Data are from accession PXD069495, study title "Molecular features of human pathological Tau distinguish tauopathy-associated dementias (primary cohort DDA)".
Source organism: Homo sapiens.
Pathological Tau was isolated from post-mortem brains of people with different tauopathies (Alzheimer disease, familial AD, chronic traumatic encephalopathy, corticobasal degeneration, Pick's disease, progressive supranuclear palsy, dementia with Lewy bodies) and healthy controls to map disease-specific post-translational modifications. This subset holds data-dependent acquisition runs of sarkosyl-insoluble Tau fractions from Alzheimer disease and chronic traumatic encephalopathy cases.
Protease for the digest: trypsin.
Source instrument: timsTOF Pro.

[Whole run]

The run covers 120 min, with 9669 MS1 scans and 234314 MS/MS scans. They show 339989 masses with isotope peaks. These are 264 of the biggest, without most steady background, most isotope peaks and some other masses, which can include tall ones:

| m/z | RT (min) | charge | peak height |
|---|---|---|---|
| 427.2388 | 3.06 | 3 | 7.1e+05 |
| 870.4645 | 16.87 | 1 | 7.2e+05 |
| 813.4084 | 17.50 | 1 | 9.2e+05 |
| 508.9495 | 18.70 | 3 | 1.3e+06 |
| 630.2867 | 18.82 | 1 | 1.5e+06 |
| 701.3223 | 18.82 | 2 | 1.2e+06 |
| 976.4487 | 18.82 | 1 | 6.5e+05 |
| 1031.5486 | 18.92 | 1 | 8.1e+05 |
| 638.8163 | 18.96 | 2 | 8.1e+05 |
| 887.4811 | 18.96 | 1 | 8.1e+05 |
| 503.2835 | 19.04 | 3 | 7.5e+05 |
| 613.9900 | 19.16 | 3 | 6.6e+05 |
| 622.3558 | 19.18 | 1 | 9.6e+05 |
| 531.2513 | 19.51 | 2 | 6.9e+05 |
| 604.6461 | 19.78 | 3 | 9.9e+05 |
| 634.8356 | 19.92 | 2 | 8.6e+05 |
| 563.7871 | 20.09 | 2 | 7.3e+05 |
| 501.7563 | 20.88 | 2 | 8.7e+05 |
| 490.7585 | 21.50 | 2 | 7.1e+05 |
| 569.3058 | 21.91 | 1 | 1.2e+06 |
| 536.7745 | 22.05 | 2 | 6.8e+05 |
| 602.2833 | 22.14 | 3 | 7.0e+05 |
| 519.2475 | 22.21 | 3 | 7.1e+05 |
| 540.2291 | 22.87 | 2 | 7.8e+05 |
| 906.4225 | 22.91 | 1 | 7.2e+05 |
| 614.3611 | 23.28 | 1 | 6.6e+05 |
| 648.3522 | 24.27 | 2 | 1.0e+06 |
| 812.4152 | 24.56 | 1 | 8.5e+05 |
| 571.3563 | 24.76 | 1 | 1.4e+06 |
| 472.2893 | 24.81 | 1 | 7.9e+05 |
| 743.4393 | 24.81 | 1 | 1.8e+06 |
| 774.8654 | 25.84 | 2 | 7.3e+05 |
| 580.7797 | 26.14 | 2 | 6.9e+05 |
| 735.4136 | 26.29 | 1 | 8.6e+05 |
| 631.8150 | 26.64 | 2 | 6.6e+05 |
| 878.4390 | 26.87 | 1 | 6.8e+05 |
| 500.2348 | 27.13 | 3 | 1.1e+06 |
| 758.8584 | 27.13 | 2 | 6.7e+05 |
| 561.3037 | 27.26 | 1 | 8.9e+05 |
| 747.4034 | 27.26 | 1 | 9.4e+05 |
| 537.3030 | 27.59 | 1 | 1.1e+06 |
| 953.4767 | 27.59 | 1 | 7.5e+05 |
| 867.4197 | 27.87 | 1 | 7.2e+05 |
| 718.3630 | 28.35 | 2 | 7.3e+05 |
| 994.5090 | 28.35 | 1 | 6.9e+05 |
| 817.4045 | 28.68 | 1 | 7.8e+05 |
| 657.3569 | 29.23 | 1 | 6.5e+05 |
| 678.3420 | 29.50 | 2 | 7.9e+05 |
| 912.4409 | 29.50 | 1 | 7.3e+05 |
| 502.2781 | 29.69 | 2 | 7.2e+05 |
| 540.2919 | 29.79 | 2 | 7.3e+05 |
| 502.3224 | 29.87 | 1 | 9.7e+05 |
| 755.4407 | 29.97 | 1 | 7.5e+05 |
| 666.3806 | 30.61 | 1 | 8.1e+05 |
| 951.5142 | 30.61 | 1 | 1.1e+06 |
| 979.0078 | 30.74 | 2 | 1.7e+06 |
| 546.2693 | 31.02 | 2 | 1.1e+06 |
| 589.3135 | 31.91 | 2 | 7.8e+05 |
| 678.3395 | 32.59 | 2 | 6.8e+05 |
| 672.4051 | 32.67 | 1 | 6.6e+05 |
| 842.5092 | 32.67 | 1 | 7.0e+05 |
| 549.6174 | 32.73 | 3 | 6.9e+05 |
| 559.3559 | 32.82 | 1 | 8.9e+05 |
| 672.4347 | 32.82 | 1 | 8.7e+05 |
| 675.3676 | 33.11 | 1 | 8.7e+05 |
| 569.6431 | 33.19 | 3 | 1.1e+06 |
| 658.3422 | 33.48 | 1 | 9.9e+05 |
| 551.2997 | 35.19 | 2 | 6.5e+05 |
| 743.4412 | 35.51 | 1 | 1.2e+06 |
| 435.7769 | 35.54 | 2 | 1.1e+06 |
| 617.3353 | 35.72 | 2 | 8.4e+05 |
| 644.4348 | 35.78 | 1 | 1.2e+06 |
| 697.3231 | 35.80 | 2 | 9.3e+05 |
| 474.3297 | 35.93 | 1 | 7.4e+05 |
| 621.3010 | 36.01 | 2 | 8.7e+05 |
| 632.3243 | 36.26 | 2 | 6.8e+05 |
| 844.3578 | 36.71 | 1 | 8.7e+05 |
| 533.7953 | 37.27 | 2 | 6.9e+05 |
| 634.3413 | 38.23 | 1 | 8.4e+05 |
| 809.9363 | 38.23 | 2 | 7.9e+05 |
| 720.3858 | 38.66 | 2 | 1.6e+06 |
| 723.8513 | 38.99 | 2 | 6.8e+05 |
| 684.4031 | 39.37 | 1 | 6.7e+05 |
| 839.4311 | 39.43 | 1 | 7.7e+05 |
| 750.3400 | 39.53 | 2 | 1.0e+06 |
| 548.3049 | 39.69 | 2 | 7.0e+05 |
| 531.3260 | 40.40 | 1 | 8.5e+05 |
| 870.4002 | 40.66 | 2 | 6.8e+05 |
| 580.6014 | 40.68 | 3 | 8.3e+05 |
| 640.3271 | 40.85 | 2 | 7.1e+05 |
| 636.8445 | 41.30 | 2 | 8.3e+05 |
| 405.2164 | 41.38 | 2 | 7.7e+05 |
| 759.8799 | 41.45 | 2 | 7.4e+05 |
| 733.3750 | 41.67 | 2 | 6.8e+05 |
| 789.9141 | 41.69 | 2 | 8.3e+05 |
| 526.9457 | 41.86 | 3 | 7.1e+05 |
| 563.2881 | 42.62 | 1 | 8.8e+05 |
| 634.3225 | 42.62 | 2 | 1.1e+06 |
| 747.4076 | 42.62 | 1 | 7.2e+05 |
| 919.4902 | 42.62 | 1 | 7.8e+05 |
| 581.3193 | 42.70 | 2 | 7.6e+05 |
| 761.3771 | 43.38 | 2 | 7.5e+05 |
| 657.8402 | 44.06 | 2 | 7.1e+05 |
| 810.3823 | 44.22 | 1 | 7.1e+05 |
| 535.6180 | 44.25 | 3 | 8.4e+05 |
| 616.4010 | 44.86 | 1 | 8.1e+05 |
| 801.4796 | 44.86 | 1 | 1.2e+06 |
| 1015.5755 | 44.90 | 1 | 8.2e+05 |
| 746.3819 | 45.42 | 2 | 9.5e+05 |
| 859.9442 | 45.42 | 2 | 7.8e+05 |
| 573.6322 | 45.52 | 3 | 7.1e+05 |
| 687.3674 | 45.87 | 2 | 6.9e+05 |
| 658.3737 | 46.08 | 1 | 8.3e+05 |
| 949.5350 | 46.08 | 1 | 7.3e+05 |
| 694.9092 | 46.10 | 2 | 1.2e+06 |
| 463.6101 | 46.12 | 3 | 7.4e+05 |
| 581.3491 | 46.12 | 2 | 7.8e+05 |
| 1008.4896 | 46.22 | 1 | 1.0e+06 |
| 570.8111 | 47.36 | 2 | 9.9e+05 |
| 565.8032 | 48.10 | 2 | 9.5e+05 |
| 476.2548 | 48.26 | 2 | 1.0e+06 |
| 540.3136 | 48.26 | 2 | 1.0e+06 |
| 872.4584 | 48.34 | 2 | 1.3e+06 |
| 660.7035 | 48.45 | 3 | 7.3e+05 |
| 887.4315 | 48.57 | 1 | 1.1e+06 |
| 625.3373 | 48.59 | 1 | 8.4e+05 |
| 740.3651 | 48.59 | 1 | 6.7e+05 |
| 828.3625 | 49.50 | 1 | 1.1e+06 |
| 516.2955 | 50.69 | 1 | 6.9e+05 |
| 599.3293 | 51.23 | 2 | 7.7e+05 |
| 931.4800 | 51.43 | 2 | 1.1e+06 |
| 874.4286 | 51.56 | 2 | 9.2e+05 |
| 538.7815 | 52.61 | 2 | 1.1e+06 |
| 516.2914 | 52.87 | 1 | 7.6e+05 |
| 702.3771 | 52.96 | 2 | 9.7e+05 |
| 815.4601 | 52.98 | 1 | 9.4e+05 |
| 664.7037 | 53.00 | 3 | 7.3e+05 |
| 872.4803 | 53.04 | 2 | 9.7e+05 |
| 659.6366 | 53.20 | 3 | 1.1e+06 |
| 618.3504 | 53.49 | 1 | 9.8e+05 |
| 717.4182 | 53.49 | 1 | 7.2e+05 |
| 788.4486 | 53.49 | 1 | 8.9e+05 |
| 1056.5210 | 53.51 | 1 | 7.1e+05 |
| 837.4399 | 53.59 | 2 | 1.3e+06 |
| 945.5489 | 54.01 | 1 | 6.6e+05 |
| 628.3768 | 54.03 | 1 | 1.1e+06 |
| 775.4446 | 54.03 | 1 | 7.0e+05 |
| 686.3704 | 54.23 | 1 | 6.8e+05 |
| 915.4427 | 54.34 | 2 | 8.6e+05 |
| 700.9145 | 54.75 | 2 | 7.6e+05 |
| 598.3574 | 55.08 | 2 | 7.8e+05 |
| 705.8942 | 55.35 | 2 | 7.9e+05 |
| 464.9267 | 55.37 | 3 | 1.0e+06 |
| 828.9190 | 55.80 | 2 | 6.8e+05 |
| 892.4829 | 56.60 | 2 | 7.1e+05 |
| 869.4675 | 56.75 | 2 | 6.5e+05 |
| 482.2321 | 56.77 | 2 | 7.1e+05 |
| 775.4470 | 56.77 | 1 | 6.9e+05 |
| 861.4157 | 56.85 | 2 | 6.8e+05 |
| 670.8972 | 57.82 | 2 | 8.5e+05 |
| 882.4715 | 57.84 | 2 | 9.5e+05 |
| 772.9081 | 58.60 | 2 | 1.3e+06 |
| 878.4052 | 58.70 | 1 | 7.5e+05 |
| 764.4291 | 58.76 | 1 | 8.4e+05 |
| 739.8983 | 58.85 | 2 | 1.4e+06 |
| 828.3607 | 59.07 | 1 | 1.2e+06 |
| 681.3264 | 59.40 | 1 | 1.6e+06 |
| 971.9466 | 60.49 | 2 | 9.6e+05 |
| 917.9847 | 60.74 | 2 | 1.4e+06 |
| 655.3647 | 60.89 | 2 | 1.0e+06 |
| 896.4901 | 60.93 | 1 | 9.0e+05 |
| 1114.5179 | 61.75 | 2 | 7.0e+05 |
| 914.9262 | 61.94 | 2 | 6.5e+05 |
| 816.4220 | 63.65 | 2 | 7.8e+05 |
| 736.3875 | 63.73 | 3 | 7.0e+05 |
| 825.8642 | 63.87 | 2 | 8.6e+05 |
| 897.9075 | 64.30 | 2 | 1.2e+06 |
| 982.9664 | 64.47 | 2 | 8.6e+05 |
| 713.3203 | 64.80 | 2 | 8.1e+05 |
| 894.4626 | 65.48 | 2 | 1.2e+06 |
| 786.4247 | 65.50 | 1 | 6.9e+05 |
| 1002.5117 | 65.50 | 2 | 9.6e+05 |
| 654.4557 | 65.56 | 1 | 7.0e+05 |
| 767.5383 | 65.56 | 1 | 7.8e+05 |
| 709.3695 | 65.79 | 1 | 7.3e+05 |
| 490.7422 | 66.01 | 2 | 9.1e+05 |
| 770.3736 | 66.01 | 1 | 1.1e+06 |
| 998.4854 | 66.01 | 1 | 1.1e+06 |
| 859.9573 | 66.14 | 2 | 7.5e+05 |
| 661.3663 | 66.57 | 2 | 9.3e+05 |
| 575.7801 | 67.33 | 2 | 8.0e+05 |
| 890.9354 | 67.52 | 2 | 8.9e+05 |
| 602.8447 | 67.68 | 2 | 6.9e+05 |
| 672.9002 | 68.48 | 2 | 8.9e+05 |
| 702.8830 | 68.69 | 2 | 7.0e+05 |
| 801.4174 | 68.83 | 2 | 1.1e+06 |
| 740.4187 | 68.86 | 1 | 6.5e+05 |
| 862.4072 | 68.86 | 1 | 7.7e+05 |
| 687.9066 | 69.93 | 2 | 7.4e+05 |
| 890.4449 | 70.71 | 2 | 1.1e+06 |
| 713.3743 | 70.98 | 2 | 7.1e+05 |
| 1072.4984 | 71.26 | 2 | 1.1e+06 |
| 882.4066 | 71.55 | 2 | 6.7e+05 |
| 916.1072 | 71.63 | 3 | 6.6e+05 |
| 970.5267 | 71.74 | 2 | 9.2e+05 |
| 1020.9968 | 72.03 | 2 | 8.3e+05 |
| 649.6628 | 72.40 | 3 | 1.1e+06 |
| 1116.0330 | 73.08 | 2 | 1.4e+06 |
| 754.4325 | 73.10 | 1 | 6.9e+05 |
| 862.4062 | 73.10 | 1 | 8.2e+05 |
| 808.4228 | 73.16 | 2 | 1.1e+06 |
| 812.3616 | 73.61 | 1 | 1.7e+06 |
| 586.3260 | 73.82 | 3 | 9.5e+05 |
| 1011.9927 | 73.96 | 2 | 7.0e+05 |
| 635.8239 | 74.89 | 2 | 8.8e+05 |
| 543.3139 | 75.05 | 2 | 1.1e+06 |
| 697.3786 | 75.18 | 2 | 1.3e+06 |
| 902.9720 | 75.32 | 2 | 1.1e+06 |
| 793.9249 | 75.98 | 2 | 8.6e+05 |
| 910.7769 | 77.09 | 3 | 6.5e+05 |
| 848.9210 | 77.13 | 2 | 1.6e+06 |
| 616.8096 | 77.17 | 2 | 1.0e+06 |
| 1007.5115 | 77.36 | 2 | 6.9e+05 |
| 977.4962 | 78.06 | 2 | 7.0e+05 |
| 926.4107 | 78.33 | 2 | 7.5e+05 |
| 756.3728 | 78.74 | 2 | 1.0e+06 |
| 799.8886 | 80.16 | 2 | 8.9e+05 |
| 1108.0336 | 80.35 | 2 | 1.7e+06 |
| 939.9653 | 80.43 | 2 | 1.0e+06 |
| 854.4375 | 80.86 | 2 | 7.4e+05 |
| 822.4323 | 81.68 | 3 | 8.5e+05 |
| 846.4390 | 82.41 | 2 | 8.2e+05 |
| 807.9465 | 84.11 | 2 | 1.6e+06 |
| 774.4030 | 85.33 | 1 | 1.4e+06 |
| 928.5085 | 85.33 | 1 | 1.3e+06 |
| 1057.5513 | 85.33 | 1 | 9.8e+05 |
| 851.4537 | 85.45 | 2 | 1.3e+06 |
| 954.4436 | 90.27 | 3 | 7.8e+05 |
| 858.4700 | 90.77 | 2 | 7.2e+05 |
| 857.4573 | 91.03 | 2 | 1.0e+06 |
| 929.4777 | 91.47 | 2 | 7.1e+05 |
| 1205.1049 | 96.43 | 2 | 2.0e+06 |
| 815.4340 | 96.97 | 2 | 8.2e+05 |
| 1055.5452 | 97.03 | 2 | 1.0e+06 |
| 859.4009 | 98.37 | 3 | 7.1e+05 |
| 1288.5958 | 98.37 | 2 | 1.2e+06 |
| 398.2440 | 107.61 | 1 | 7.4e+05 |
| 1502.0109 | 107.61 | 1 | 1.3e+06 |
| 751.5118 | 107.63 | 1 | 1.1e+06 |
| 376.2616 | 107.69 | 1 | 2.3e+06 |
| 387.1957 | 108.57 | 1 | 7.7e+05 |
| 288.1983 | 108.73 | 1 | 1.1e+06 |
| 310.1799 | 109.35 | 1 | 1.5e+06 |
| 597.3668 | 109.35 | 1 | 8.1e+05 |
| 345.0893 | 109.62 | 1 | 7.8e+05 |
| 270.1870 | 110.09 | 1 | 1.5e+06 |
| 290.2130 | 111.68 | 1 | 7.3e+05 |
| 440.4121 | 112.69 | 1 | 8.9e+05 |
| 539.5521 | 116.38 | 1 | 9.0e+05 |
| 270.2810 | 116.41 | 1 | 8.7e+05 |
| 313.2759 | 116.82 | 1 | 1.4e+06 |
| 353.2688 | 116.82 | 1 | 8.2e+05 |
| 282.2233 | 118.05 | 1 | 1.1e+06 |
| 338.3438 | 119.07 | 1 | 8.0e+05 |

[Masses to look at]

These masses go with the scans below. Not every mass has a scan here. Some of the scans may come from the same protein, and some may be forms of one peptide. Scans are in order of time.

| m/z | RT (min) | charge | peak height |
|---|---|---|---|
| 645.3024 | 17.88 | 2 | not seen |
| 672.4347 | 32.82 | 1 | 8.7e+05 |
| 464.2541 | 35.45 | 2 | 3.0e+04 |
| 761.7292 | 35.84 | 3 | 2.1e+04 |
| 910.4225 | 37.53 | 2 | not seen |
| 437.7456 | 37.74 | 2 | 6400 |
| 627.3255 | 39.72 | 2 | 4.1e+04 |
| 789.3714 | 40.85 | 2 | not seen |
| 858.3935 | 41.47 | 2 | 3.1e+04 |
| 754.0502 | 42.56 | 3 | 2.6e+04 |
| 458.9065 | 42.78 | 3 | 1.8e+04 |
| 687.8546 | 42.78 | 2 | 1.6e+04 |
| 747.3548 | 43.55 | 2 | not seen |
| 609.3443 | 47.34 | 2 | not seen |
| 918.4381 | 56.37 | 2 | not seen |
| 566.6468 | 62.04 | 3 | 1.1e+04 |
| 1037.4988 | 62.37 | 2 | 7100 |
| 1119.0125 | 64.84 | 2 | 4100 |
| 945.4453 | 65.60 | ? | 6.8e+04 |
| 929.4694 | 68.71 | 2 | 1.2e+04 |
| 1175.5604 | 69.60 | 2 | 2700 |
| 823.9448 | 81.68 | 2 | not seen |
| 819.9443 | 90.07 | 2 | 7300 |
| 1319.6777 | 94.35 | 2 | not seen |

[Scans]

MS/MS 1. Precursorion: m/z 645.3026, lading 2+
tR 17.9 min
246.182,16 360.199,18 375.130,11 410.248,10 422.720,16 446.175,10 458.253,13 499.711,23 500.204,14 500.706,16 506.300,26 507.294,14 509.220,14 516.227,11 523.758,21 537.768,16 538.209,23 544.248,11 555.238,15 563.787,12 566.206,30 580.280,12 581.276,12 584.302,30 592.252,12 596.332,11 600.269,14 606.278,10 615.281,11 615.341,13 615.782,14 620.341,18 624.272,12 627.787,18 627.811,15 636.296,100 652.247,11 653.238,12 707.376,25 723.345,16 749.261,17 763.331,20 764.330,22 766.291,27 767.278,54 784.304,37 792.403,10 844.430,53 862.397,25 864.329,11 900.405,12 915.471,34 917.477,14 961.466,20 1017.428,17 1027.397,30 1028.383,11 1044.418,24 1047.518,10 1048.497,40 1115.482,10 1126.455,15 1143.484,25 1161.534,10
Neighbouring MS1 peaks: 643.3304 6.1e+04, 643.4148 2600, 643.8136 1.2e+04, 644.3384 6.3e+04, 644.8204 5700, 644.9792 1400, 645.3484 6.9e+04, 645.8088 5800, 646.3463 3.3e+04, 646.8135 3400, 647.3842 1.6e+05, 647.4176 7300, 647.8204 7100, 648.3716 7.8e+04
Explained peaks: 246.182 = y2 | 506.300 = y4 | 620.341 = y5 | 707.376 = y6 | 844.430 = y7 | 422.720 = y7++ | 915.471 = y8 | 523.758 = y9++ | 1161.534 = y10 | 581.276 = y10++ | 375.130 = b3 | 446.175 = b4 | 784.304 = b7 | 1044.418 = b9 | 1143.484 = b10 | 566.206 = b5-NH3 | 652.247 = b6-H2O | 653.238 = b6-NH3 | 766.291 = b7-H2O | 767.278 = b7-NH3 | 864.329 = b8-NH3 | 1027.397 = b9-NH3 | 1126.455 = b10-NH3 | 636.296 = precursor-H2O++
Proposed sequence: QDMAHSNPYVK
Reliability: 0.99
Alternatives: none found
Protein: Synaptotagmin-17 (SYT17, Q9BSW7)

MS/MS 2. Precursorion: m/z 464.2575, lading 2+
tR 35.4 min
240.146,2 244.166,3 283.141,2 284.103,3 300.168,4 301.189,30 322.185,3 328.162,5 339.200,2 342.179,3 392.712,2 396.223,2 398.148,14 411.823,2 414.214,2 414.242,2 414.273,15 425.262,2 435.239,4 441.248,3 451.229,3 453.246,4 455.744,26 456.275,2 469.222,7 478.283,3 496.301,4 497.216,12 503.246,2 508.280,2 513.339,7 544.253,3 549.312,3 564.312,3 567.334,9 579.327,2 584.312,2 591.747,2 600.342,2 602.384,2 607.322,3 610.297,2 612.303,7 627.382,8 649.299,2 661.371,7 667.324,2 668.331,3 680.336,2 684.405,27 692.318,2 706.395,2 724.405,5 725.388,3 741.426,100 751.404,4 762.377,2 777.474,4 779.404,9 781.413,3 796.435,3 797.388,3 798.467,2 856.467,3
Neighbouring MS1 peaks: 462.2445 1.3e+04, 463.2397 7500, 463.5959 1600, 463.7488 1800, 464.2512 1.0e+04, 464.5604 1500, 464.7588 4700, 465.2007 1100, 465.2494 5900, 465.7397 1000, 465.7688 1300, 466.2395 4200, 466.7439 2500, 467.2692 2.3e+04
Explained peaks: 244.166 = y2 | 301.189 = y3 | 414.273 = y4 | 513.339 = y5 | 627.382 = y6 | 684.405 = y7 | 741.426 = y8 | 724.405 = y8-NH3 | 398.148 = b4-NH3 | 497.216 = b5-NH3 | 610.297 = b6-NH3 | 667.324 = b7-NH3 | 455.744 = precursor-NH3++ | 328.162 = int. GGNV
Proposed sequence: WGGNVLGPK
Reliability: 0.99
Alternatives: none found
Protein: Large ribosomal subunit protein eL8 (RPL7A, P62424)

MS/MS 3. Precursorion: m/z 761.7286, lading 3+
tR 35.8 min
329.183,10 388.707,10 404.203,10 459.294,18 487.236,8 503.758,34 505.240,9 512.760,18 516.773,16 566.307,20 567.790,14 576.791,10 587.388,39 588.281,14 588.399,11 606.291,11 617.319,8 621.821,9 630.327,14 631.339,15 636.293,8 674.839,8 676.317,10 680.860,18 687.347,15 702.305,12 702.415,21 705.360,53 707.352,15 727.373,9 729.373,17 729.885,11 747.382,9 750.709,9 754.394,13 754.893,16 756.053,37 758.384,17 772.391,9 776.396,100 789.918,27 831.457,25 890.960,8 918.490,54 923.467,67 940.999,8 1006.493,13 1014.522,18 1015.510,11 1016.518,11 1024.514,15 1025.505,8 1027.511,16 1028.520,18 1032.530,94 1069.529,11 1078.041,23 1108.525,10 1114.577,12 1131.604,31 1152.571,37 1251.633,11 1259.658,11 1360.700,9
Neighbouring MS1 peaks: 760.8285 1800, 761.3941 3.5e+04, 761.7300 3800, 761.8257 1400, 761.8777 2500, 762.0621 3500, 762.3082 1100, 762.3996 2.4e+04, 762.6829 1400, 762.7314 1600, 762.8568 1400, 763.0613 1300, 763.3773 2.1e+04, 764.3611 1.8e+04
Explained peaks: 459.294 = y5 | 587.388 = y6 | 702.415 = y7 | 831.457 = y8 | 918.490 = y9 | 1032.530 = y10 | 516.773 = y10++ | 1131.604 = y11 | 566.307 = y11++ | 1259.658 = y12 | 630.327 = y12++ | 1360.700 = y13 | 680.860 = y13++ | 754.394 = y14++ | 789.918 = y15++ | 1027.511 = y19++ | 1078.041 = y20++ | 404.203 = b3 | 505.240 = b4 | 606.291 = b5 | 705.360 = b6 | 776.396 = b7 | 388.707 = b7++ | 923.467 = b8 | 1024.514 = b9 | 512.760 = b9++ | 1152.571 = b10 | 576.791 = b10++ | 1251.633 = b11 | 1014.522 = y10-H2O | 1015.510 = y10-NH3 | 1114.577 = y11-NH3 | 621.821 = y12-NH3++ | 1069.529 = y20-NH3++ | 487.236 = b4-H2O | 588.281 = b5-H2O | 687.347 = b6-H2O | 758.384 = b7-H2O | 1006.493 = b9-H2O | 503.758 = b9-H2O++ | 567.790 = b10-H2O++ | 617.319 = b11-H2O++ | 674.839 = b12-NH3++ | 756.053 = precursor-NH3+++ | 329.183 = int. TQV | 754.893 = y14++ isotope | 1016.518 = y10-NH3 isotope
Proposed sequence: KTC(+71.04)TTVAFTQVNSEDKGALAK
Reliability: 0.99
Alternatives: none found
Protein: Large ribosomal subunit protein eL8 (RPL7A, P62424)

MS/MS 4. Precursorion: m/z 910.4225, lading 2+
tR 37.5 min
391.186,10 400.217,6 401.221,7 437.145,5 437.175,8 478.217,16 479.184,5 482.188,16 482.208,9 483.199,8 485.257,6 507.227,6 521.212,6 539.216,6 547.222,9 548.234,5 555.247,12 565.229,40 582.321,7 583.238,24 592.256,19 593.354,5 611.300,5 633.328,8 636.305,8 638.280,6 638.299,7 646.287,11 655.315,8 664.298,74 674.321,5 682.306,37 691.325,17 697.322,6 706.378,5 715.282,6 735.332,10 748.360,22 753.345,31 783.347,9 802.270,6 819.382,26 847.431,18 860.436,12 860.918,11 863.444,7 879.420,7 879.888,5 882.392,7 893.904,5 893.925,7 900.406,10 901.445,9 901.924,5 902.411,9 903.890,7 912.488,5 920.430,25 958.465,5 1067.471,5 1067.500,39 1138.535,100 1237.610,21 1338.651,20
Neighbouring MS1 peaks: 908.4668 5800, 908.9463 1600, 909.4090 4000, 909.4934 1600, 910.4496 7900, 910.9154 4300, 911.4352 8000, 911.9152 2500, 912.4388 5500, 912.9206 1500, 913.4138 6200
Explained peaks: 391.186 = y3 | 478.217 = y4 | 592.256 = y5 | 691.325 = y6 | 819.382 = y7 | 920.430 = y8 | 1067.500 = y9 | 1138.535 = y10 | 1237.610 = y11 | 1338.651 = y12 | 482.188 = b4 | 583.238 = b5 | 682.306 = b6 | 753.345 = b7 | 900.406 = b8 | 565.229 = b5-H2O | 664.298 = b6-H2O | 735.332 = b7-H2O | 555.247 = a5
Proposed sequence: KTC(+47.98)TTVAFTQVNSEDK
Reliability: 0.60
Alternatives: none found
Protein: Large ribosomal subunit protein eL8 (RPL7A, P62424), if the peptide is right

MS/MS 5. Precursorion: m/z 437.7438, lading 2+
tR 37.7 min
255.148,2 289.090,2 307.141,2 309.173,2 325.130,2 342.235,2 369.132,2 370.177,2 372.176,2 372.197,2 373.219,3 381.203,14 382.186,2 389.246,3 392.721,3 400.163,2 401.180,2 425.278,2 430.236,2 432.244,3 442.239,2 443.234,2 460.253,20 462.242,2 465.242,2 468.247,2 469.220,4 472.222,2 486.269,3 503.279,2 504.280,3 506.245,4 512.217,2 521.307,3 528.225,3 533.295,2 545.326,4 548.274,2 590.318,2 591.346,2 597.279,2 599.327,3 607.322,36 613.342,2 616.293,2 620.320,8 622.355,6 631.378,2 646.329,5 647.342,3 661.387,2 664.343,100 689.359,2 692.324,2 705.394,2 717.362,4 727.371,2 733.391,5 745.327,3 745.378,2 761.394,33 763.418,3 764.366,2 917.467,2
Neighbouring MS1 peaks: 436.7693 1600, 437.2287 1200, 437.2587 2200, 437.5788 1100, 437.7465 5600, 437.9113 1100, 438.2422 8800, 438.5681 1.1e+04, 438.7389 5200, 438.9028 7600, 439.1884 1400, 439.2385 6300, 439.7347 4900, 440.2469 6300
Explained peaks: 373.219 = y3 | 460.253 = y4 | 607.322 = y5 | 664.343 = y6 | 761.394 = y7 | 381.203 = y7++ | 255.148 = y2-NH3 | 442.239 = y4-H2O | 646.329 = y6-H2O | 372.197 = y7-H2O++
Proposed sequence: LPGFSTPR
Reliability: 0.99
Alternatives: none found
Protein: Arf-GAP with SH3 domain, ANK repeat and PH domain-containing protein 1 (ASAP1, Q9ULH1)

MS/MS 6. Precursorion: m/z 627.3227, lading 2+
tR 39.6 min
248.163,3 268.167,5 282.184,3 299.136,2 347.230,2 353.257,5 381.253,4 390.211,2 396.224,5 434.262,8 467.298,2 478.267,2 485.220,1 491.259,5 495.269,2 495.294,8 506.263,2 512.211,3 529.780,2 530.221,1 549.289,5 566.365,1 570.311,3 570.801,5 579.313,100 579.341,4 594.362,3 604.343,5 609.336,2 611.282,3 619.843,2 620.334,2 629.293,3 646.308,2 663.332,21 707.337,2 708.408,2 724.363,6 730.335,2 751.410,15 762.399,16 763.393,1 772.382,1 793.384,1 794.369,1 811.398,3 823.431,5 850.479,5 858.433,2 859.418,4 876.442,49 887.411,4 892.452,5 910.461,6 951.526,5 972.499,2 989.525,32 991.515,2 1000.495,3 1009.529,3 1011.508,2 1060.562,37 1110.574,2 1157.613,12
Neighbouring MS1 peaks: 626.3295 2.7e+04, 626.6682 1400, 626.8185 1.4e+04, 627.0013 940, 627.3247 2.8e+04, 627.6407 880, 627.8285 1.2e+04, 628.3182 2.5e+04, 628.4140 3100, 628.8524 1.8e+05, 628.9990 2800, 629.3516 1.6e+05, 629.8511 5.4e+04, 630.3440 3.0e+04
Explained peaks: 390.211 = y4 | 491.259 = y5 | 604.343 = y6 | 751.410 = y7 | 850.479 = y8 | 951.526 = y9 | 485.220 = b5-H2O
Proposed sequence: AGC(+71.04)TVFITGASR
Reliability: 0.90
Alternatives: none found
Protein: Hydroxysteroid dehydrogenase-like protein 2 (HSDL2, Q6YN16)

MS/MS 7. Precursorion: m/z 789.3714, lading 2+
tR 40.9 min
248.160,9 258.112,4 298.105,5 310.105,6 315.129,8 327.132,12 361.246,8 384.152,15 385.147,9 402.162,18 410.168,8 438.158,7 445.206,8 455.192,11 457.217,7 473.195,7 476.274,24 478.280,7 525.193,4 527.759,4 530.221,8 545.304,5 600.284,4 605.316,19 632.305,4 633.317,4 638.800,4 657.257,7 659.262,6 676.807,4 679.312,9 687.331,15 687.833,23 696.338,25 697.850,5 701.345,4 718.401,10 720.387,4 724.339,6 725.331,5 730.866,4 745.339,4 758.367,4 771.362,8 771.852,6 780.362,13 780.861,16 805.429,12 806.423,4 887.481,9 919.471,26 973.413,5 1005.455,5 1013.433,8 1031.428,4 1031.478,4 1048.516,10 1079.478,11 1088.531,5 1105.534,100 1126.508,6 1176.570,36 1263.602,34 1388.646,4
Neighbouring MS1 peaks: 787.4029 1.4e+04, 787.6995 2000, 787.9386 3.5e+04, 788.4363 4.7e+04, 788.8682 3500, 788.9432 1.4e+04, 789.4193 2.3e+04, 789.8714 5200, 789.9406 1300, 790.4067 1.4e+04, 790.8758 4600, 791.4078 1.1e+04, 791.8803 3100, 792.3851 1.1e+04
Explained peaks: 248.160 = y2 | 361.246 = y3 | 476.274 = y4 | 605.316 = y5 | 718.401 = y6 | 805.429 = y7 | 919.471 = y8 | 1048.516 = y9 | 1105.534 = y10 | 1176.570 = y11 | 1263.602 = y12 | 632.305 = y12++ | 696.338 = y13++ | 315.129 = b3 | 402.162 = b4 | 473.195 = b5 | 530.221 = b6 | 659.262 = b7 | 973.413 = b10 | 1031.478 = y9-NH3 | 687.331 = y13-H2O++ | 298.105 = b3-NH3 | 384.152 = b4-H2O | 455.192 = b5-H2O | 445.206 = a5 | 780.362 = precursor-H2O++ | 780.861 = precursor-NH3++ | 687.833 = y13-H2O++ isotope
Proposed sequence: GEQSAGENSLEDLTK
Reliability: 0.99
Alternatives: none found
Protein: Arf-GAP with SH3 domain, ANK repeat and PH domain-containing protein 1 (ASAP1, Q9ULH1)

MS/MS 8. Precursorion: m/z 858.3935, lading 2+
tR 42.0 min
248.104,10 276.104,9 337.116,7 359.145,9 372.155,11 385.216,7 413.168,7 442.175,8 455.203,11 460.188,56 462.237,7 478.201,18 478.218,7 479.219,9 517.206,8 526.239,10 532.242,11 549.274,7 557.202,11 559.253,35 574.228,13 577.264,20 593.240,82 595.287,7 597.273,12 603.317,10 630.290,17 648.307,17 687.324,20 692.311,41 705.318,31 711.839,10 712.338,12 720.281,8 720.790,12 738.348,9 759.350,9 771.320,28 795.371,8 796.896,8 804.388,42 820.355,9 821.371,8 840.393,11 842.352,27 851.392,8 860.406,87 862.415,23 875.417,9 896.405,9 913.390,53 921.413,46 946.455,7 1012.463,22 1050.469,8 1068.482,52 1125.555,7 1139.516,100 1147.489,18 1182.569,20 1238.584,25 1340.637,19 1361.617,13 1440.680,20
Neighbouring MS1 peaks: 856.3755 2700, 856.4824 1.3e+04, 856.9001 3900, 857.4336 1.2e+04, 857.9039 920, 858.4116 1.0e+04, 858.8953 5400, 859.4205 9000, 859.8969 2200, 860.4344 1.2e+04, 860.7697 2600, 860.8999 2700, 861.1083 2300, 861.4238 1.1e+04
Explained peaks: 478.218 = y4 | 593.240 = y5 | 692.311 = y6 | 820.355 = y7 | 921.413 = y8 | 1068.482 = y9 | 1139.516 = y10 | 1440.680 = y13 | 276.104 = b2 | 478.201 = b4 | 577.264 = b5 | 648.307 = b6 | 795.371 = b7 | 896.405 = b8 | 1238.584 = b11 | 1050.469 = y9-H2O | 526.239 = y9-NH3++ | 711.839 = y13-H2O++ | 712.338 = y13-NH3++ | 359.145 = b3-H2O | 460.188 = b4-H2O | 559.253 = b5-H2O | 630.290 = b6-H2O | 248.104 = a2
Proposed sequence: TC(+71.04)TTVAFTQVN(+0.98)SEDK
Reliability: 0.98
Alternatives: none found
Protein: Large ribosomal subunit protein eL8 (RPL7A, P62424)

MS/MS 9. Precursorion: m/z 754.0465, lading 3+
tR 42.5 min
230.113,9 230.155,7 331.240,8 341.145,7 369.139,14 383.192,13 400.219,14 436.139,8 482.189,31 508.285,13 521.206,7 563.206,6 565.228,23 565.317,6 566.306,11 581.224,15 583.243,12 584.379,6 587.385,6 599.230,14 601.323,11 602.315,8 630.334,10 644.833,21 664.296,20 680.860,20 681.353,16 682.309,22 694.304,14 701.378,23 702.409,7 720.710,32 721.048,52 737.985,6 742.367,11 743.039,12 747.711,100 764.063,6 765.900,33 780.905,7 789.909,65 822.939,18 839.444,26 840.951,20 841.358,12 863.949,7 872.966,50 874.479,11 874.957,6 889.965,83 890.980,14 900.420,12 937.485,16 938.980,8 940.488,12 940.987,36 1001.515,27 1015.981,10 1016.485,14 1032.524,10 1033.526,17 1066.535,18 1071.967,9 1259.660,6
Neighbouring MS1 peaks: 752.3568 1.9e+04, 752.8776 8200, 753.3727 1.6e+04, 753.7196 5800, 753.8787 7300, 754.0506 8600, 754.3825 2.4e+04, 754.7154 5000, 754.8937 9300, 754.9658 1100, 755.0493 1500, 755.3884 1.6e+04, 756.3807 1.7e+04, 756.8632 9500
Relative to scan 3, the neutral mass is about 23.05 Da lighter. Shared peaks include that scan's y6, y7, y10, y11++, y12, y12++, y13++ and y15++. Shifted by that mass, divided by the ion's charge: scan 3's b4 to 482.189, b5 to 583.243, b6 to 682.309, b8 to 900.420, y19++ to 1015.981.
Explained peaks: 331.240 = y3 | 587.385 = y6 | 702.409 = y7 | 1032.524 = y10 | 566.306 = y11++ | 1259.660 = y12 | 630.334 = y12++ | 680.860 = y13++ | 789.909 = y15++ | 839.444 = y16++ | 889.965 = y17++ | 940.488 = y18++ | 1015.981 = y19++ | 482.189 = b4 | 583.243 = b5 | 682.309 = b6 | 900.420 = b8 | 780.905 = y15-H2O++ | 565.228 = b5-H2O | 664.296 = b6-H2O | 1016.485 = y19++ isotope
Proposed sequence: KTC(+47.98)TTVAFTQVNSEDKGALAK
Reliability: 0.50
Alternatives: none found
Protein: Large ribosomal subunit protein eL8 (RPL7A, P62424), if the peptide is right

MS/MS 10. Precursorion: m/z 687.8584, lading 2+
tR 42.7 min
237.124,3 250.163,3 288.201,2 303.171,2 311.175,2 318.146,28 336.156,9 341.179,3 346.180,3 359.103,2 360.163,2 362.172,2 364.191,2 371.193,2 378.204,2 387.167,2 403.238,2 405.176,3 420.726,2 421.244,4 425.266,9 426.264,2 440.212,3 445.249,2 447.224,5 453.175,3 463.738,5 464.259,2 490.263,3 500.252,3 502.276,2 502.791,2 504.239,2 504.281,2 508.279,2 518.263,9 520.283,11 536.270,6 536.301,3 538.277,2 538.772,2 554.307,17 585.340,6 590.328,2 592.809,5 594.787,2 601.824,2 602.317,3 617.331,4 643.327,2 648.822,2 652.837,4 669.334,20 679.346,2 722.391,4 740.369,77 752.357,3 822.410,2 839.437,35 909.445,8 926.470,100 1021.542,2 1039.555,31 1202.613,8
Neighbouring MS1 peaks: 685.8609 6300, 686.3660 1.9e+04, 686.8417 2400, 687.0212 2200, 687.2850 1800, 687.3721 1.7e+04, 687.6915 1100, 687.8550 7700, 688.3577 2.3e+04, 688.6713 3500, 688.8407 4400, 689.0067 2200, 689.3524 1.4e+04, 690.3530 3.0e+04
Explained peaks: 288.201 = y2 | 425.266 = y3 | 554.307 = y4 | 669.334 = y5 | 740.369 = y6 | 839.437 = y7 | 926.470 = y8 | 463.738 = y8++ | 1039.555 = y9 | 520.283 = y9++ | 1202.613 = y10 | 601.824 = y10++ | 336.156 = b3 | 536.270 = b5 | 536.301 = y4-H2O | 362.172 = y6-NH3++ | 822.410 = y7-NH3 | 909.445 = y8-NH3 | 1021.542 = y9-H2O | 592.809 = y10-H2O++ | 643.327 = y11-H2O++ | 318.146 = b3-H2O | 518.263 = b5-H2O | 617.331 = b6-H2O | 508.279 = a5 | 679.346 = precursor-NH3++ | 378.204 = int. TYL | 453.175 = int. ADEH
Proposed sequence: ATYLSVADEHLR
Reliability: 0.99
Alternatives: none found
Protein: Protein tweety homolog 2 (TTYH2, Q9BSA4)

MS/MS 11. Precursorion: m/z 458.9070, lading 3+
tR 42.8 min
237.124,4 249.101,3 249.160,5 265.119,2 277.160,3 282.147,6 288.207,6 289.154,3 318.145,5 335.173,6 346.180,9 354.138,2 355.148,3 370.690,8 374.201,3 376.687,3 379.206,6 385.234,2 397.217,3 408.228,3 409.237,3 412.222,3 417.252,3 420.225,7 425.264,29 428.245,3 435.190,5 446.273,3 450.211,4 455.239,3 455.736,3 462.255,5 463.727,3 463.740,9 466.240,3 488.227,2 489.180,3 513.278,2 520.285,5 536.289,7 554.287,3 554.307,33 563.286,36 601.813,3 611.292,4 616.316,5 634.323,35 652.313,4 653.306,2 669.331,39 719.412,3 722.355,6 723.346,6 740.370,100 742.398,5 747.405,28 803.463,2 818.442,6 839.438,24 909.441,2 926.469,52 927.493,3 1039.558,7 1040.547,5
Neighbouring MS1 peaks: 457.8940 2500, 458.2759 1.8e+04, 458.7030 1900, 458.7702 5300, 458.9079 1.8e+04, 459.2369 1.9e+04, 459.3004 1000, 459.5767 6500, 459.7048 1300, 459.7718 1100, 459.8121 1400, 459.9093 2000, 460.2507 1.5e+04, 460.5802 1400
The same neutral mass as scan 10, in a different charge state and at about the same time. Recurring here: scan 10's y5, y6, y7, y8, y8++, y9, y9++ and y10++.
Explained peaks: 288.207 = y2 | 425.264 = y3 | 554.307 = y4 | 669.331 = y5 | 335.173 = y5++ | 740.370 = y6 | 370.690 = y6++ | 839.438 = y7 | 420.225 = y7++ | 926.469 = y8 | 463.740 = y8++ | 1039.558 = y9 | 520.285 = y9++ | 601.813 = y10++ | 536.289 = y4-H2O | 652.313 = y5-NH3 | 722.355 = y6-H2O | 723.346 = y6-NH3 | 909.441 = y8-NH3 | 318.145 = b3-H2O | 237.124 = int. TY-CO | 265.119 = int. TY
Proposed sequence: ATYLSVADEHLR
Reliability: 0.99
Alternatives: none found
Protein: Protein tweety homolog 2 (TTYH2, Q9BSA4)

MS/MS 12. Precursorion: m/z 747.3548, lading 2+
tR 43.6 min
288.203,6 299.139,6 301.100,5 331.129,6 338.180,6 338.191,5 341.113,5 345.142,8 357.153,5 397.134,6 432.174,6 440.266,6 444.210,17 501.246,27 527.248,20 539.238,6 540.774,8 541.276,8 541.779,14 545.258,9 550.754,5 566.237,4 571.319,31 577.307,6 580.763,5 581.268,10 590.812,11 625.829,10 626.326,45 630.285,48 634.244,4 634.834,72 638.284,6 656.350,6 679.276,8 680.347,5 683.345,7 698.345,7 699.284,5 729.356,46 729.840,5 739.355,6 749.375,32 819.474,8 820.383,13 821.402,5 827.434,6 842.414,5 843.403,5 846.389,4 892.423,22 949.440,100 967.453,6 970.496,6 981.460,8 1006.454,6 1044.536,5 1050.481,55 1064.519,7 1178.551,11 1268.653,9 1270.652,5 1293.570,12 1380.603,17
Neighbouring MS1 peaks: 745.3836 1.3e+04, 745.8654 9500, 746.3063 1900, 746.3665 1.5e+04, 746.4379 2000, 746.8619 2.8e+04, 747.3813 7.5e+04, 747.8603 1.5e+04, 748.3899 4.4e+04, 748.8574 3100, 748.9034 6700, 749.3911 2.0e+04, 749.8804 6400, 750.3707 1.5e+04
Explained peaks: 338.180 = y2 | 501.246 = y3 | 630.285 = y4 | 729.356 = y5 | 892.423 = y6 | 949.440 = y7 | 1050.481 = y8 | 1178.551 = y9 | 1293.570 = y10 | 1380.603 = y11 | 444.210 = b4 | 545.258 = b5 | 580.763 = y9-H2O++ | 581.268 = y9-NH3++ | 638.284 = y10-H2O++ | 527.248 = b5-H2O | 846.389 = b8-H2O | 345.142 = int. DQT | 432.174 = int. SDQT
Proposed sequence: LSDQTGYVEYYR
Reliability: 0.99
Alternatives: none found
Protein: Protein tweety homolog 2 (TTYH2, Q9BSA4)

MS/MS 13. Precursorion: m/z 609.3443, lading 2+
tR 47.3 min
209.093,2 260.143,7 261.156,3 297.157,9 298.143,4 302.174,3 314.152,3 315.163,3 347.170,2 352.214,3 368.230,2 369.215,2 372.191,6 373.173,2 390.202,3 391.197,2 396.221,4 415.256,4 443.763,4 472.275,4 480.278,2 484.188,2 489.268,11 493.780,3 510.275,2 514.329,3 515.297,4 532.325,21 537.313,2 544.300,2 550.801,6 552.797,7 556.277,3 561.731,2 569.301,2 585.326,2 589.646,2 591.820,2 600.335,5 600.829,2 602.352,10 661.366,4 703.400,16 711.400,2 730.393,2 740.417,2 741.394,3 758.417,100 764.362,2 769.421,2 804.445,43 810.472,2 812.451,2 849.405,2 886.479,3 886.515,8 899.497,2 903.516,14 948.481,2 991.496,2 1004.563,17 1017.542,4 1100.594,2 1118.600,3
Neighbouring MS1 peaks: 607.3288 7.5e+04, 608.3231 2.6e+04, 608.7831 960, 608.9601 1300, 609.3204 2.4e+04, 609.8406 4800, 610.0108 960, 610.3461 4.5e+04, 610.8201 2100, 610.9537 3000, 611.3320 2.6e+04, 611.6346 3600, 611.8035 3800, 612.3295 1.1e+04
Explained peaks: 261.156 = y2 | 390.202 = y3 | 489.268 = y4 | 602.352 = y5 | 703.400 = y6 | 804.445 = y7 | 903.516 = y8 | 1004.563 = y9 | 1118.600 = y10 | 315.163 = b3 | 372.191 = y3-H2O | 373.173 = y3-NH3 | 585.326 = y5-NH3 | 493.780 = y9-H2O++ | 1100.594 = y10-H2O | 550.801 = y10-H2O++ | 297.157 = b3-H2O | 298.143 = b3-NH3 | 396.221 = b4-H2O | 711.400 = b7-H2O | 810.472 = b8-H2O | 600.335 = precursor-H2O++ | 600.829 = precursor-NH3++ | 302.174 = int. TVT | 415.256 = int. VTTL
Proposed sequence: VNTVTTLVENK
Reliability: 0.99
Alternatives: none found
Protein: Large ribosomal subunit protein eL8 (RPL7A, P62424)

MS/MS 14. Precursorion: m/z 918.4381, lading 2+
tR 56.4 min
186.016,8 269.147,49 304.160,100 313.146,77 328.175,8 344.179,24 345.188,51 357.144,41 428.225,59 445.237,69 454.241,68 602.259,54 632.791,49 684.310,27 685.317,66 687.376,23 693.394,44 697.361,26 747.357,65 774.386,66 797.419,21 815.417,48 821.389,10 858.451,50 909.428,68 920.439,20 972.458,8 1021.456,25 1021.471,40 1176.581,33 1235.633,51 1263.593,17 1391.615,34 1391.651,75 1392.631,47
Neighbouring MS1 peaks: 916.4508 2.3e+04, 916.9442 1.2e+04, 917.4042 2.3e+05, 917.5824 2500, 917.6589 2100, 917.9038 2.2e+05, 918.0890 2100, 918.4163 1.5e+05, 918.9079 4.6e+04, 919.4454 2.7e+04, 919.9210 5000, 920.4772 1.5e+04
Explained peaks: 304.160 = y2 | 821.389 = y6 | 1021.456 = y8 | 1263.593 = y10 | 1391.651 = y12 | 344.179 = b3 | 445.237 = b4 | 815.417 = b8 | 684.310 = b7-H2O | 797.419 = b8-H2O | 909.428 = precursor-H2O++
Proposed sequence: TEITGAEIAEEMEKER
Reliability: 0.90
Alternatives: none found
Protein: Arf-GAP with SH3 domain, ANK repeat and PH domain-containing protein 1 (ASAP1, Q9ULH1)

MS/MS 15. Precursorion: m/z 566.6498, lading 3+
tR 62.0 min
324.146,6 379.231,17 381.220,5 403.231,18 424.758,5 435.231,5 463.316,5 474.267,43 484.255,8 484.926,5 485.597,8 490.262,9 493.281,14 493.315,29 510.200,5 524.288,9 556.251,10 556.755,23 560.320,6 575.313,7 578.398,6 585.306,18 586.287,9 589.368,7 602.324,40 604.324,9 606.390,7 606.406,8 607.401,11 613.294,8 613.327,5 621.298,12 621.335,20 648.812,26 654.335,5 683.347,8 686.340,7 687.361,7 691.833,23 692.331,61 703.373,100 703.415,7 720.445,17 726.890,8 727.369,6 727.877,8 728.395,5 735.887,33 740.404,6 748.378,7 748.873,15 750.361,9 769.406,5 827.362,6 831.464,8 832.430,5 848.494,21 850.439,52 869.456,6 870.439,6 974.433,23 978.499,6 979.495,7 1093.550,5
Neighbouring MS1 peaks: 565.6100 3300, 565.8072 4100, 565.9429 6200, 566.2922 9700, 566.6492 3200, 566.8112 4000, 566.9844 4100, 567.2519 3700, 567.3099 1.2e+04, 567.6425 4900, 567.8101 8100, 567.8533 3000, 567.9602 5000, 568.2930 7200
Explained peaks: 403.231 = y3 | 474.267 = y4 | 602.324 = y5 | 703.373 = y6 | 850.439 = y7 | 978.499 = y8 | 687.361 = y12++ | 735.887 = y13++ | 493.315 = b5 | 606.390 = b6 | 720.445 = b7 | 848.494 = b8 | 424.758 = b8++ | 585.306 = y5-NH3 | 686.340 = y6-NH3 | 832.430 = y7-H2O | 726.890 = y13-H2O++ | 727.369 = y13-NH3++ | 589.368 = b6-NH3 | 703.415 = b7-NH3 | 831.464 = b8-NH3 | 604.324 = b11-NH3++ | 578.398 = a6 | 379.231 = int. PPAI | 621.335 = int. PPAINQ | 727.877 = y13-NH3++ isotope | 979.495 = y8 isotope
Proposed sequence: KVPPAINQFTQALDR
Reliability: 0.99
Alternatives: none found
Protein: Large ribosomal subunit protein eL8 (RPL7A, P62424)

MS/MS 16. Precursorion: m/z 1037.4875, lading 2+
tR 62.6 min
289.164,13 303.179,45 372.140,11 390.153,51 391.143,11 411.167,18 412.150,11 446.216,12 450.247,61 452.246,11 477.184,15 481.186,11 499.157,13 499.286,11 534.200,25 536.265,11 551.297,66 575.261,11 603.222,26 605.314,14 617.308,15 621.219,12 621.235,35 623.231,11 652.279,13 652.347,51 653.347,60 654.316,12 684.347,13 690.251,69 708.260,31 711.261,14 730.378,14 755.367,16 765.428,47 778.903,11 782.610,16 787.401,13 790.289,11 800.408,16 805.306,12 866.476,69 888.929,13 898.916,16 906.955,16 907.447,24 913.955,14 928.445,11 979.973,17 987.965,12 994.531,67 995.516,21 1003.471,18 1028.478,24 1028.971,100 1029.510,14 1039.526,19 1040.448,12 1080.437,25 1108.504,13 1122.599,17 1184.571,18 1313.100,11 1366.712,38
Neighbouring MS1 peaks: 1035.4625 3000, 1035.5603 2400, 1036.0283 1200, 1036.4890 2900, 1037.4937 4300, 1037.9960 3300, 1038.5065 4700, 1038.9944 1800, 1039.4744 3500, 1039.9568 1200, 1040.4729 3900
Explained peaks: 303.179 = y2 | 450.247 = y3 | 551.297 = y4 | 652.347 = y5 | 765.428 = y6 | 866.476 = y7 | 994.531 = y8 | 1122.599 = y9 | 1366.712 = y11 | 906.955 = y16++ | 477.184 = b4 | 534.200 = b5 | 621.235 = b6 | 708.260 = b7 | 805.306 = b8 | 1080.437 = b10 | 372.140 = b3-H2O | 603.222 = b6-H2O | 690.251 = b7-H2O | 1028.478 = precursor-H2O++ | 1028.971 = precursor-NH3++
Proposed sequence: C(+71.04)SQSGSSPFQQTLTTFQR
Reliability: 0.99
Alternatives: none found
Protein: Protein tweety homolog 2 (TTYH2, Q9BSA4)

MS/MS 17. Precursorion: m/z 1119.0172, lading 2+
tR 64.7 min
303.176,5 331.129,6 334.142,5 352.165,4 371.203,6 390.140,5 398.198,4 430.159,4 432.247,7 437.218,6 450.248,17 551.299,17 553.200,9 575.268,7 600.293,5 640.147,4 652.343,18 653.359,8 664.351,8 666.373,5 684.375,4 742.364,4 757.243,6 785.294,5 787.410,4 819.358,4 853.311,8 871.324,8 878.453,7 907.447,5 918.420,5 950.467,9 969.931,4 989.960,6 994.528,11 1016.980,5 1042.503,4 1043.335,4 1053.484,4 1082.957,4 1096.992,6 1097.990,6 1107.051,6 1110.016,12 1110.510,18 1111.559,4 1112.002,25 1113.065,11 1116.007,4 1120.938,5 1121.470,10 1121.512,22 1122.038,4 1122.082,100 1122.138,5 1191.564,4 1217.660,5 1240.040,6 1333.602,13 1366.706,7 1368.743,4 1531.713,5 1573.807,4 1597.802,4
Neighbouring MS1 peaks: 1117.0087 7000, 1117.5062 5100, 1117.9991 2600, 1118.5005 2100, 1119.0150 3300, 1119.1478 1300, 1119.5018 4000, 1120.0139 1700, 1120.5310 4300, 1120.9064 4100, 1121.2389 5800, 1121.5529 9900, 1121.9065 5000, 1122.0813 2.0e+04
Compared with scan 16, the neutral mass is about 163.06 Da heavier. Recurring here: that scan's y2, y3, y4, y5, y8 and y11. Shifted by that mass: that scan's b7 to 871.324 (b8 here).
Explained peaks: 303.176 = y2 | 450.248 = y3 | 551.299 = y4 | 652.343 = y5 | 994.528 = y8 | 1366.706 = y11 | 1597.802 = y14 | 950.467 = y17++ | 553.200 = b4 | 871.324 = b8 | 853.311 = b8-H2O | 1110.016 = precursor-H2O++ | 1110.510 = precursor-NH3++
Proposed sequence: YC(+71.04)SQSGSSPFQQTLTTFQR
Reliability: 0.99
Alternatives: none found
Protein: Protein tweety homolog 2 (TTYH2, Q9BSA4)

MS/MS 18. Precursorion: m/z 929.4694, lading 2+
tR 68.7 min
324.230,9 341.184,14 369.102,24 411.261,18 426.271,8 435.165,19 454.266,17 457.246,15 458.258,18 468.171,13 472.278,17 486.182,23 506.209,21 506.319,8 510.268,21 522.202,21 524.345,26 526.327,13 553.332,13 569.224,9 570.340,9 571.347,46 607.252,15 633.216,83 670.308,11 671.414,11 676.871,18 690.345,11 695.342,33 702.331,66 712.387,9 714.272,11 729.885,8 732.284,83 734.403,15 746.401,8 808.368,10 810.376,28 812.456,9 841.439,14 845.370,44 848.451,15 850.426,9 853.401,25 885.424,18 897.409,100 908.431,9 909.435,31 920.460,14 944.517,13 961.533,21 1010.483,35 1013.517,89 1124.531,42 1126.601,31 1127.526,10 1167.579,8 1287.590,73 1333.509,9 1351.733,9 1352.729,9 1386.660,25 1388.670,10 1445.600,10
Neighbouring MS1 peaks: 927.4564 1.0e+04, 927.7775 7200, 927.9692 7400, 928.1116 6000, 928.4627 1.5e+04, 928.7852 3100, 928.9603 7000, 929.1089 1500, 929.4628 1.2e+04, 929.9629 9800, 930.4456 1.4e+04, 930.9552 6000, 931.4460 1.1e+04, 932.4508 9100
Explained peaks: 510.268 = y4 | 695.342 = y6 | 810.376 = y7 | 897.409 = y8 | 1010.483 = y9 | 1124.531 = y10 | 1287.590 = y11 | 1386.660 = y12 | 472.278 = b5 | 571.347 = b6 | 734.403 = b7 | 848.451 = b8 | 961.533 = b9 | 341.184 = b4-H2O | 454.266 = b5-H2O | 553.332 = b6-H2O | 944.517 = b9-NH3 | 920.460 = precursor-H2O++
Proposed sequence: LASSLVYNISDGQFTSR
Reliability: 0.99
Alternatives: none found
Protein: Isoform 5 of Probable E3 ubiquitin-protein ligase HECTD4 (HECTD4, Q9Y4D8-5)

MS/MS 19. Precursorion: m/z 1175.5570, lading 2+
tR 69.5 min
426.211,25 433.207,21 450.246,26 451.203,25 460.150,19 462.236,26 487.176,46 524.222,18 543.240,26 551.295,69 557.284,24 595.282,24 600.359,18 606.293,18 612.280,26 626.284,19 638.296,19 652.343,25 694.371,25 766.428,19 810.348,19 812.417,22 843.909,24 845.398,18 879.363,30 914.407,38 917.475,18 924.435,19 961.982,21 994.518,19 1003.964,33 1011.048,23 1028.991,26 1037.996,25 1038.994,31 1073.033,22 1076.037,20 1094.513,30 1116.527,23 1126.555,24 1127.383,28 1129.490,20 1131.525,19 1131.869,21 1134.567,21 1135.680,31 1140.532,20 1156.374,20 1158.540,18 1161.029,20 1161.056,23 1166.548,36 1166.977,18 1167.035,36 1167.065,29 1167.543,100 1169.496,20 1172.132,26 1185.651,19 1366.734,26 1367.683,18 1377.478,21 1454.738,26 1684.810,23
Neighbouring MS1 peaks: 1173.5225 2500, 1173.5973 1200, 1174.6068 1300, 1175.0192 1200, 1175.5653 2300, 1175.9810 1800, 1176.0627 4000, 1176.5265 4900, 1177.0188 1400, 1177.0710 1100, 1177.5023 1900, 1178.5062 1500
Compared with scan 17, this peptide measures about 113.08 Da heavier. Recurring here: scan 17's y3, y4, y5 and y11.
Explained peaks: 450.246 = y3 | 551.295 = y4 | 652.343 = y5 | 1366.734 = y11 | 451.203 = b3 | 810.348 = b7 | 1028.991 = y18-NH3++ | 879.363 = b8-H2O | 1166.548 = precursor-H2O++ | 1167.035 = precursor-NH3++
Proposed sequence: LYC(+71.04)SQSGSSPFQQTLTTFQR
Reliability: 0.90
Alternatives: none found
Protein: Protein tweety homolog 2 (TTYH2, Q9BSA4)

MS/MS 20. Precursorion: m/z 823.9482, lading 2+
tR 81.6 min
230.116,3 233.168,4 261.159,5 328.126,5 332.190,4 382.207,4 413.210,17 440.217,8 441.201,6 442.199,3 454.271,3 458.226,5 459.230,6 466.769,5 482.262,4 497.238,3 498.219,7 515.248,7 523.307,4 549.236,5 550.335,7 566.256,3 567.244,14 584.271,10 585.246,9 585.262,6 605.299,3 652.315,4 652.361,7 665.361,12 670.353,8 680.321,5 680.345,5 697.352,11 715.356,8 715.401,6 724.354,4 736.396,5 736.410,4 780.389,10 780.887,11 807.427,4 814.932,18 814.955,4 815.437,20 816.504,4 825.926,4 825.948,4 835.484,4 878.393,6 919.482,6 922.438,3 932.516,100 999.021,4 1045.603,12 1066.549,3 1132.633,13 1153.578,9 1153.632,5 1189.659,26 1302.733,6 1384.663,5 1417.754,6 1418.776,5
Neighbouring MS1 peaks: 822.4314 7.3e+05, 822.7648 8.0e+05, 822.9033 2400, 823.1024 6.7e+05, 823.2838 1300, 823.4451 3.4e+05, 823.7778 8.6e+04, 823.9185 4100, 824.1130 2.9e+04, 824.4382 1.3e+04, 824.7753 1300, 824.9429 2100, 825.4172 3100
Explained peaks: 550.335 = y4 | 665.361 = y5 | 736.396 = y6 | 932.516 = y8 | 466.769 = y8++ | 1045.603 = y9 | 523.307 = y9++ | 1132.633 = y10 | 1189.659 = y11 | 1302.733 = y12 | 1417.754 = y13 | 230.116 = b2 | 458.226 = b4 | 515.248 = b5 | 715.356 = b7 | 440.217 = b4-H2O | 441.201 = b4-NH3 | 497.238 = b5-H2O | 498.219 = b5-NH3 | 584.271 = b6-H2O | 585.246 = b6-NH3 | 697.352 = b7-H2O | 814.932 = precursor-H2O++ | 815.437 = precursor-NH3++ | 482.262 = int. PVADV
Proposed sequence: QTDLGSLPVADVLYR
Reliability: 0.99
Alternatives: none found
Protein: Isoform 5 of Probable E3 ubiquitin-protein ligase HECTD4 (HECTD4, Q9Y4D8-5)

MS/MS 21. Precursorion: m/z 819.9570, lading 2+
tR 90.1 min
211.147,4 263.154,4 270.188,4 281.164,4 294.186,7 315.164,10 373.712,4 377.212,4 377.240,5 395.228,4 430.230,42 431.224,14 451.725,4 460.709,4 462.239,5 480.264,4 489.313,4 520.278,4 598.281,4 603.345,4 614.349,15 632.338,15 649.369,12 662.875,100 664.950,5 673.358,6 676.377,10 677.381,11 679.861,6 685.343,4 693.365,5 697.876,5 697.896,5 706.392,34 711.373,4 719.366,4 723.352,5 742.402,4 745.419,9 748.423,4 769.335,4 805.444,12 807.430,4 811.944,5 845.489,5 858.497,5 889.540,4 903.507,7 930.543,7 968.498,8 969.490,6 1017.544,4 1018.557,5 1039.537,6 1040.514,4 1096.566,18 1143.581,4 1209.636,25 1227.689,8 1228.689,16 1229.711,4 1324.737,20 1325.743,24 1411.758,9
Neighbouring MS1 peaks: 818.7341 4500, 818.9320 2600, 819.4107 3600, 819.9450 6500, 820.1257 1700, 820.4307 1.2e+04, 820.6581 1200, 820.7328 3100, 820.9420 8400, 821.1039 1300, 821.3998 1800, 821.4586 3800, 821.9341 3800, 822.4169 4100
Explained peaks: 294.186 = y2 | 480.264 = y3 | 676.377 = y5 | 903.507 = y7 | 1017.544 = y8 | 1227.689 = y10 | 614.349 = y10++ | 1324.737 = y11 | 662.875 = y11++ | 1411.758 = y12 | 706.392 = y12++ | 315.164 = b3 | 697.876 = y12-NH3++ | 719.366 = b7-NH3 | 395.228 = int. ISPP | 649.369 = int. PPLNLN | 1325.743 = y11 isotope
Proposed sequence: NISPPLNLNPVWFK
Reliability: 0.99
Alternatives: none found
Protein: Hydroxysteroid dehydrogenase-like protein 2 (HSDL2, Q6YN16)

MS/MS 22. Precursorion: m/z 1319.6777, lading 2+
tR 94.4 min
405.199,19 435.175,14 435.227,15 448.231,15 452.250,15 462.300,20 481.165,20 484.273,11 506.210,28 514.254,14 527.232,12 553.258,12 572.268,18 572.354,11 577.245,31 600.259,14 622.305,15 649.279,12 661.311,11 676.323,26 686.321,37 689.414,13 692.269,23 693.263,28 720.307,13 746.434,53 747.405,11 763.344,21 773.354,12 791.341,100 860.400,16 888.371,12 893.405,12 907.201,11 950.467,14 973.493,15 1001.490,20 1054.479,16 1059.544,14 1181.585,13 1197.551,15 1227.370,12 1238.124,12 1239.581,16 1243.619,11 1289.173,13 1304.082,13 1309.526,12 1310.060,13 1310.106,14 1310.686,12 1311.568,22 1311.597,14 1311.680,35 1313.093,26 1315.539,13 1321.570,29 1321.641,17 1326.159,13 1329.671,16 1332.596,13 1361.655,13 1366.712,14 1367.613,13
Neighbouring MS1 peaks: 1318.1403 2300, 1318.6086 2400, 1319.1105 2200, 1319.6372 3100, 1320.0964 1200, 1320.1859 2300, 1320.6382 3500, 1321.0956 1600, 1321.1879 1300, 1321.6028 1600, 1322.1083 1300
Explained peaks: 462.300 = y4 | 689.414 = y6 | 746.434 = y7 | 435.175 = b3 | 506.210 = b4 | 577.245 = b5 | 692.269 = b6 | 791.341 = b7 | 1001.490 = b9 | 1243.619 = b11 | 763.344 = a7 | 1310.686 = precursor-H2O++
Proposed sequence: M(+15.99)C(+71.04)LAADVPLIESGTAGYLGQVTTIK
Reliability: 0.90
Alternatives: none found
Protein: SUMO-activating enzyme subunit 2 (UBA2, Q9UBT2)

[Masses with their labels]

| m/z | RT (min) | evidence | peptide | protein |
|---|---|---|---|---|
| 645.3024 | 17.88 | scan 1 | QDMAHSNPYVK | SYT17 |
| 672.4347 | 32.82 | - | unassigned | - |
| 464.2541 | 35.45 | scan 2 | WGGNVLGPK | RPL7A |
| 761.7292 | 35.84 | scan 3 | KTC(+71.04)TTVAFTQVNSEDKGALAK | RPL7A |
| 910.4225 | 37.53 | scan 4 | KTC(+47.98)TTVAFTQVNSEDK (uncertain) | RPL7A, if the peptide is right |
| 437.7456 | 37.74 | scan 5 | LPGFSTPR | ASAP1 |
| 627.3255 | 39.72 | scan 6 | AGC(+71.04)TVFITGASR | HSDL2 |
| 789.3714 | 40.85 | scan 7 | GEQSAGENSLEDLTK | ASAP1 |
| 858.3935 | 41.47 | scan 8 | TC(+71.04)TTVAFTQVN(+0.98)SEDK | RPL7A |
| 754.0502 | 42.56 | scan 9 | KTC(+47.98)TTVAFTQVNSEDKGALAK (uncertain) | RPL7A, if the peptide is right |
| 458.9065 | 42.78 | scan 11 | ATYLSVADEHLR | TTYH2 |
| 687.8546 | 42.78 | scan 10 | ATYLSVADEHLR | TTYH2 |
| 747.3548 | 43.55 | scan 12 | LSDQTGYVEYYR | TTYH2 |
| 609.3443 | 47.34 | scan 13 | VNTVTTLVENK | RPL7A |
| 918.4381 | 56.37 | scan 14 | TEITGAEIAEEMEKER | ASAP1 |
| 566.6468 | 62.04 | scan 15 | KVPPAINQFTQALDR | RPL7A |
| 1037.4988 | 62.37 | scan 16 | C(+71.04)SQSGSSPFQQTLTTFQR | TTYH2 |
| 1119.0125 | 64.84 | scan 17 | YC(+71.04)SQSGSSPFQQTLTTFQR | TTYH2 |
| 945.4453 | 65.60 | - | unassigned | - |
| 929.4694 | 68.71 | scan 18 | LASSLVYNISDGQFTSR | HECTD4 |
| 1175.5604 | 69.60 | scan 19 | LYC(+71.04)SQSGSSPFQQTLTTFQR | TTYH2 |
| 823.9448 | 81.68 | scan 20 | QTDLGSLPVADVLYR | HECTD4 |
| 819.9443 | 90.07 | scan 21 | NISPPLNLNPVWFK | HSDL2 |
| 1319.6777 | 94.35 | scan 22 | M(+15.99)C(+71.04)LAADVPLIESGTAGYLGQVTTIK | UBA2 |

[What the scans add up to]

- Scans 2, 3, 8, 13 and 15: 5 peptides of Large ribosomal subunit protein eL8 (RPL7A, P62424). These scans cover residues 75-89, 140-150, 197-217 and 237-245 of its 266 residues. Scans 4 and 9 may belong here too.
- Scans 5, 7 and 14: 3 peptides of Arf-GAP with SH3 domain, ANK repeat and PH domain-containing protein 1 (ASAP1, Q9ULH1). These scans cover residues 196-211, 425-439 and 753-760 of its 1129 residues.
- Scans 6 and 21: 2 peptides of Hydroxysteroid dehydrogenase-like protein 2 (HSDL2, Q6YN16). These scans cover residues 9-20 and 150-163 of its 418 residues.
- Scans 10, 11, 12, 16, 17 and 19: 5 peptides of Protein tweety homolog 2 (TTYH2, Q9BSA4). These scans cover residues 201-212, 298-317 and 515-526 of its 534 residues.
- Scans 18 and 20: 2 peptides of Isoform 5 of Probable E3 ubiquitin-protein ligase HECTD4 (HECTD4, Q9Y4D8-5). These scans cover residues 248-262 and 564-580 of its 1321 residues.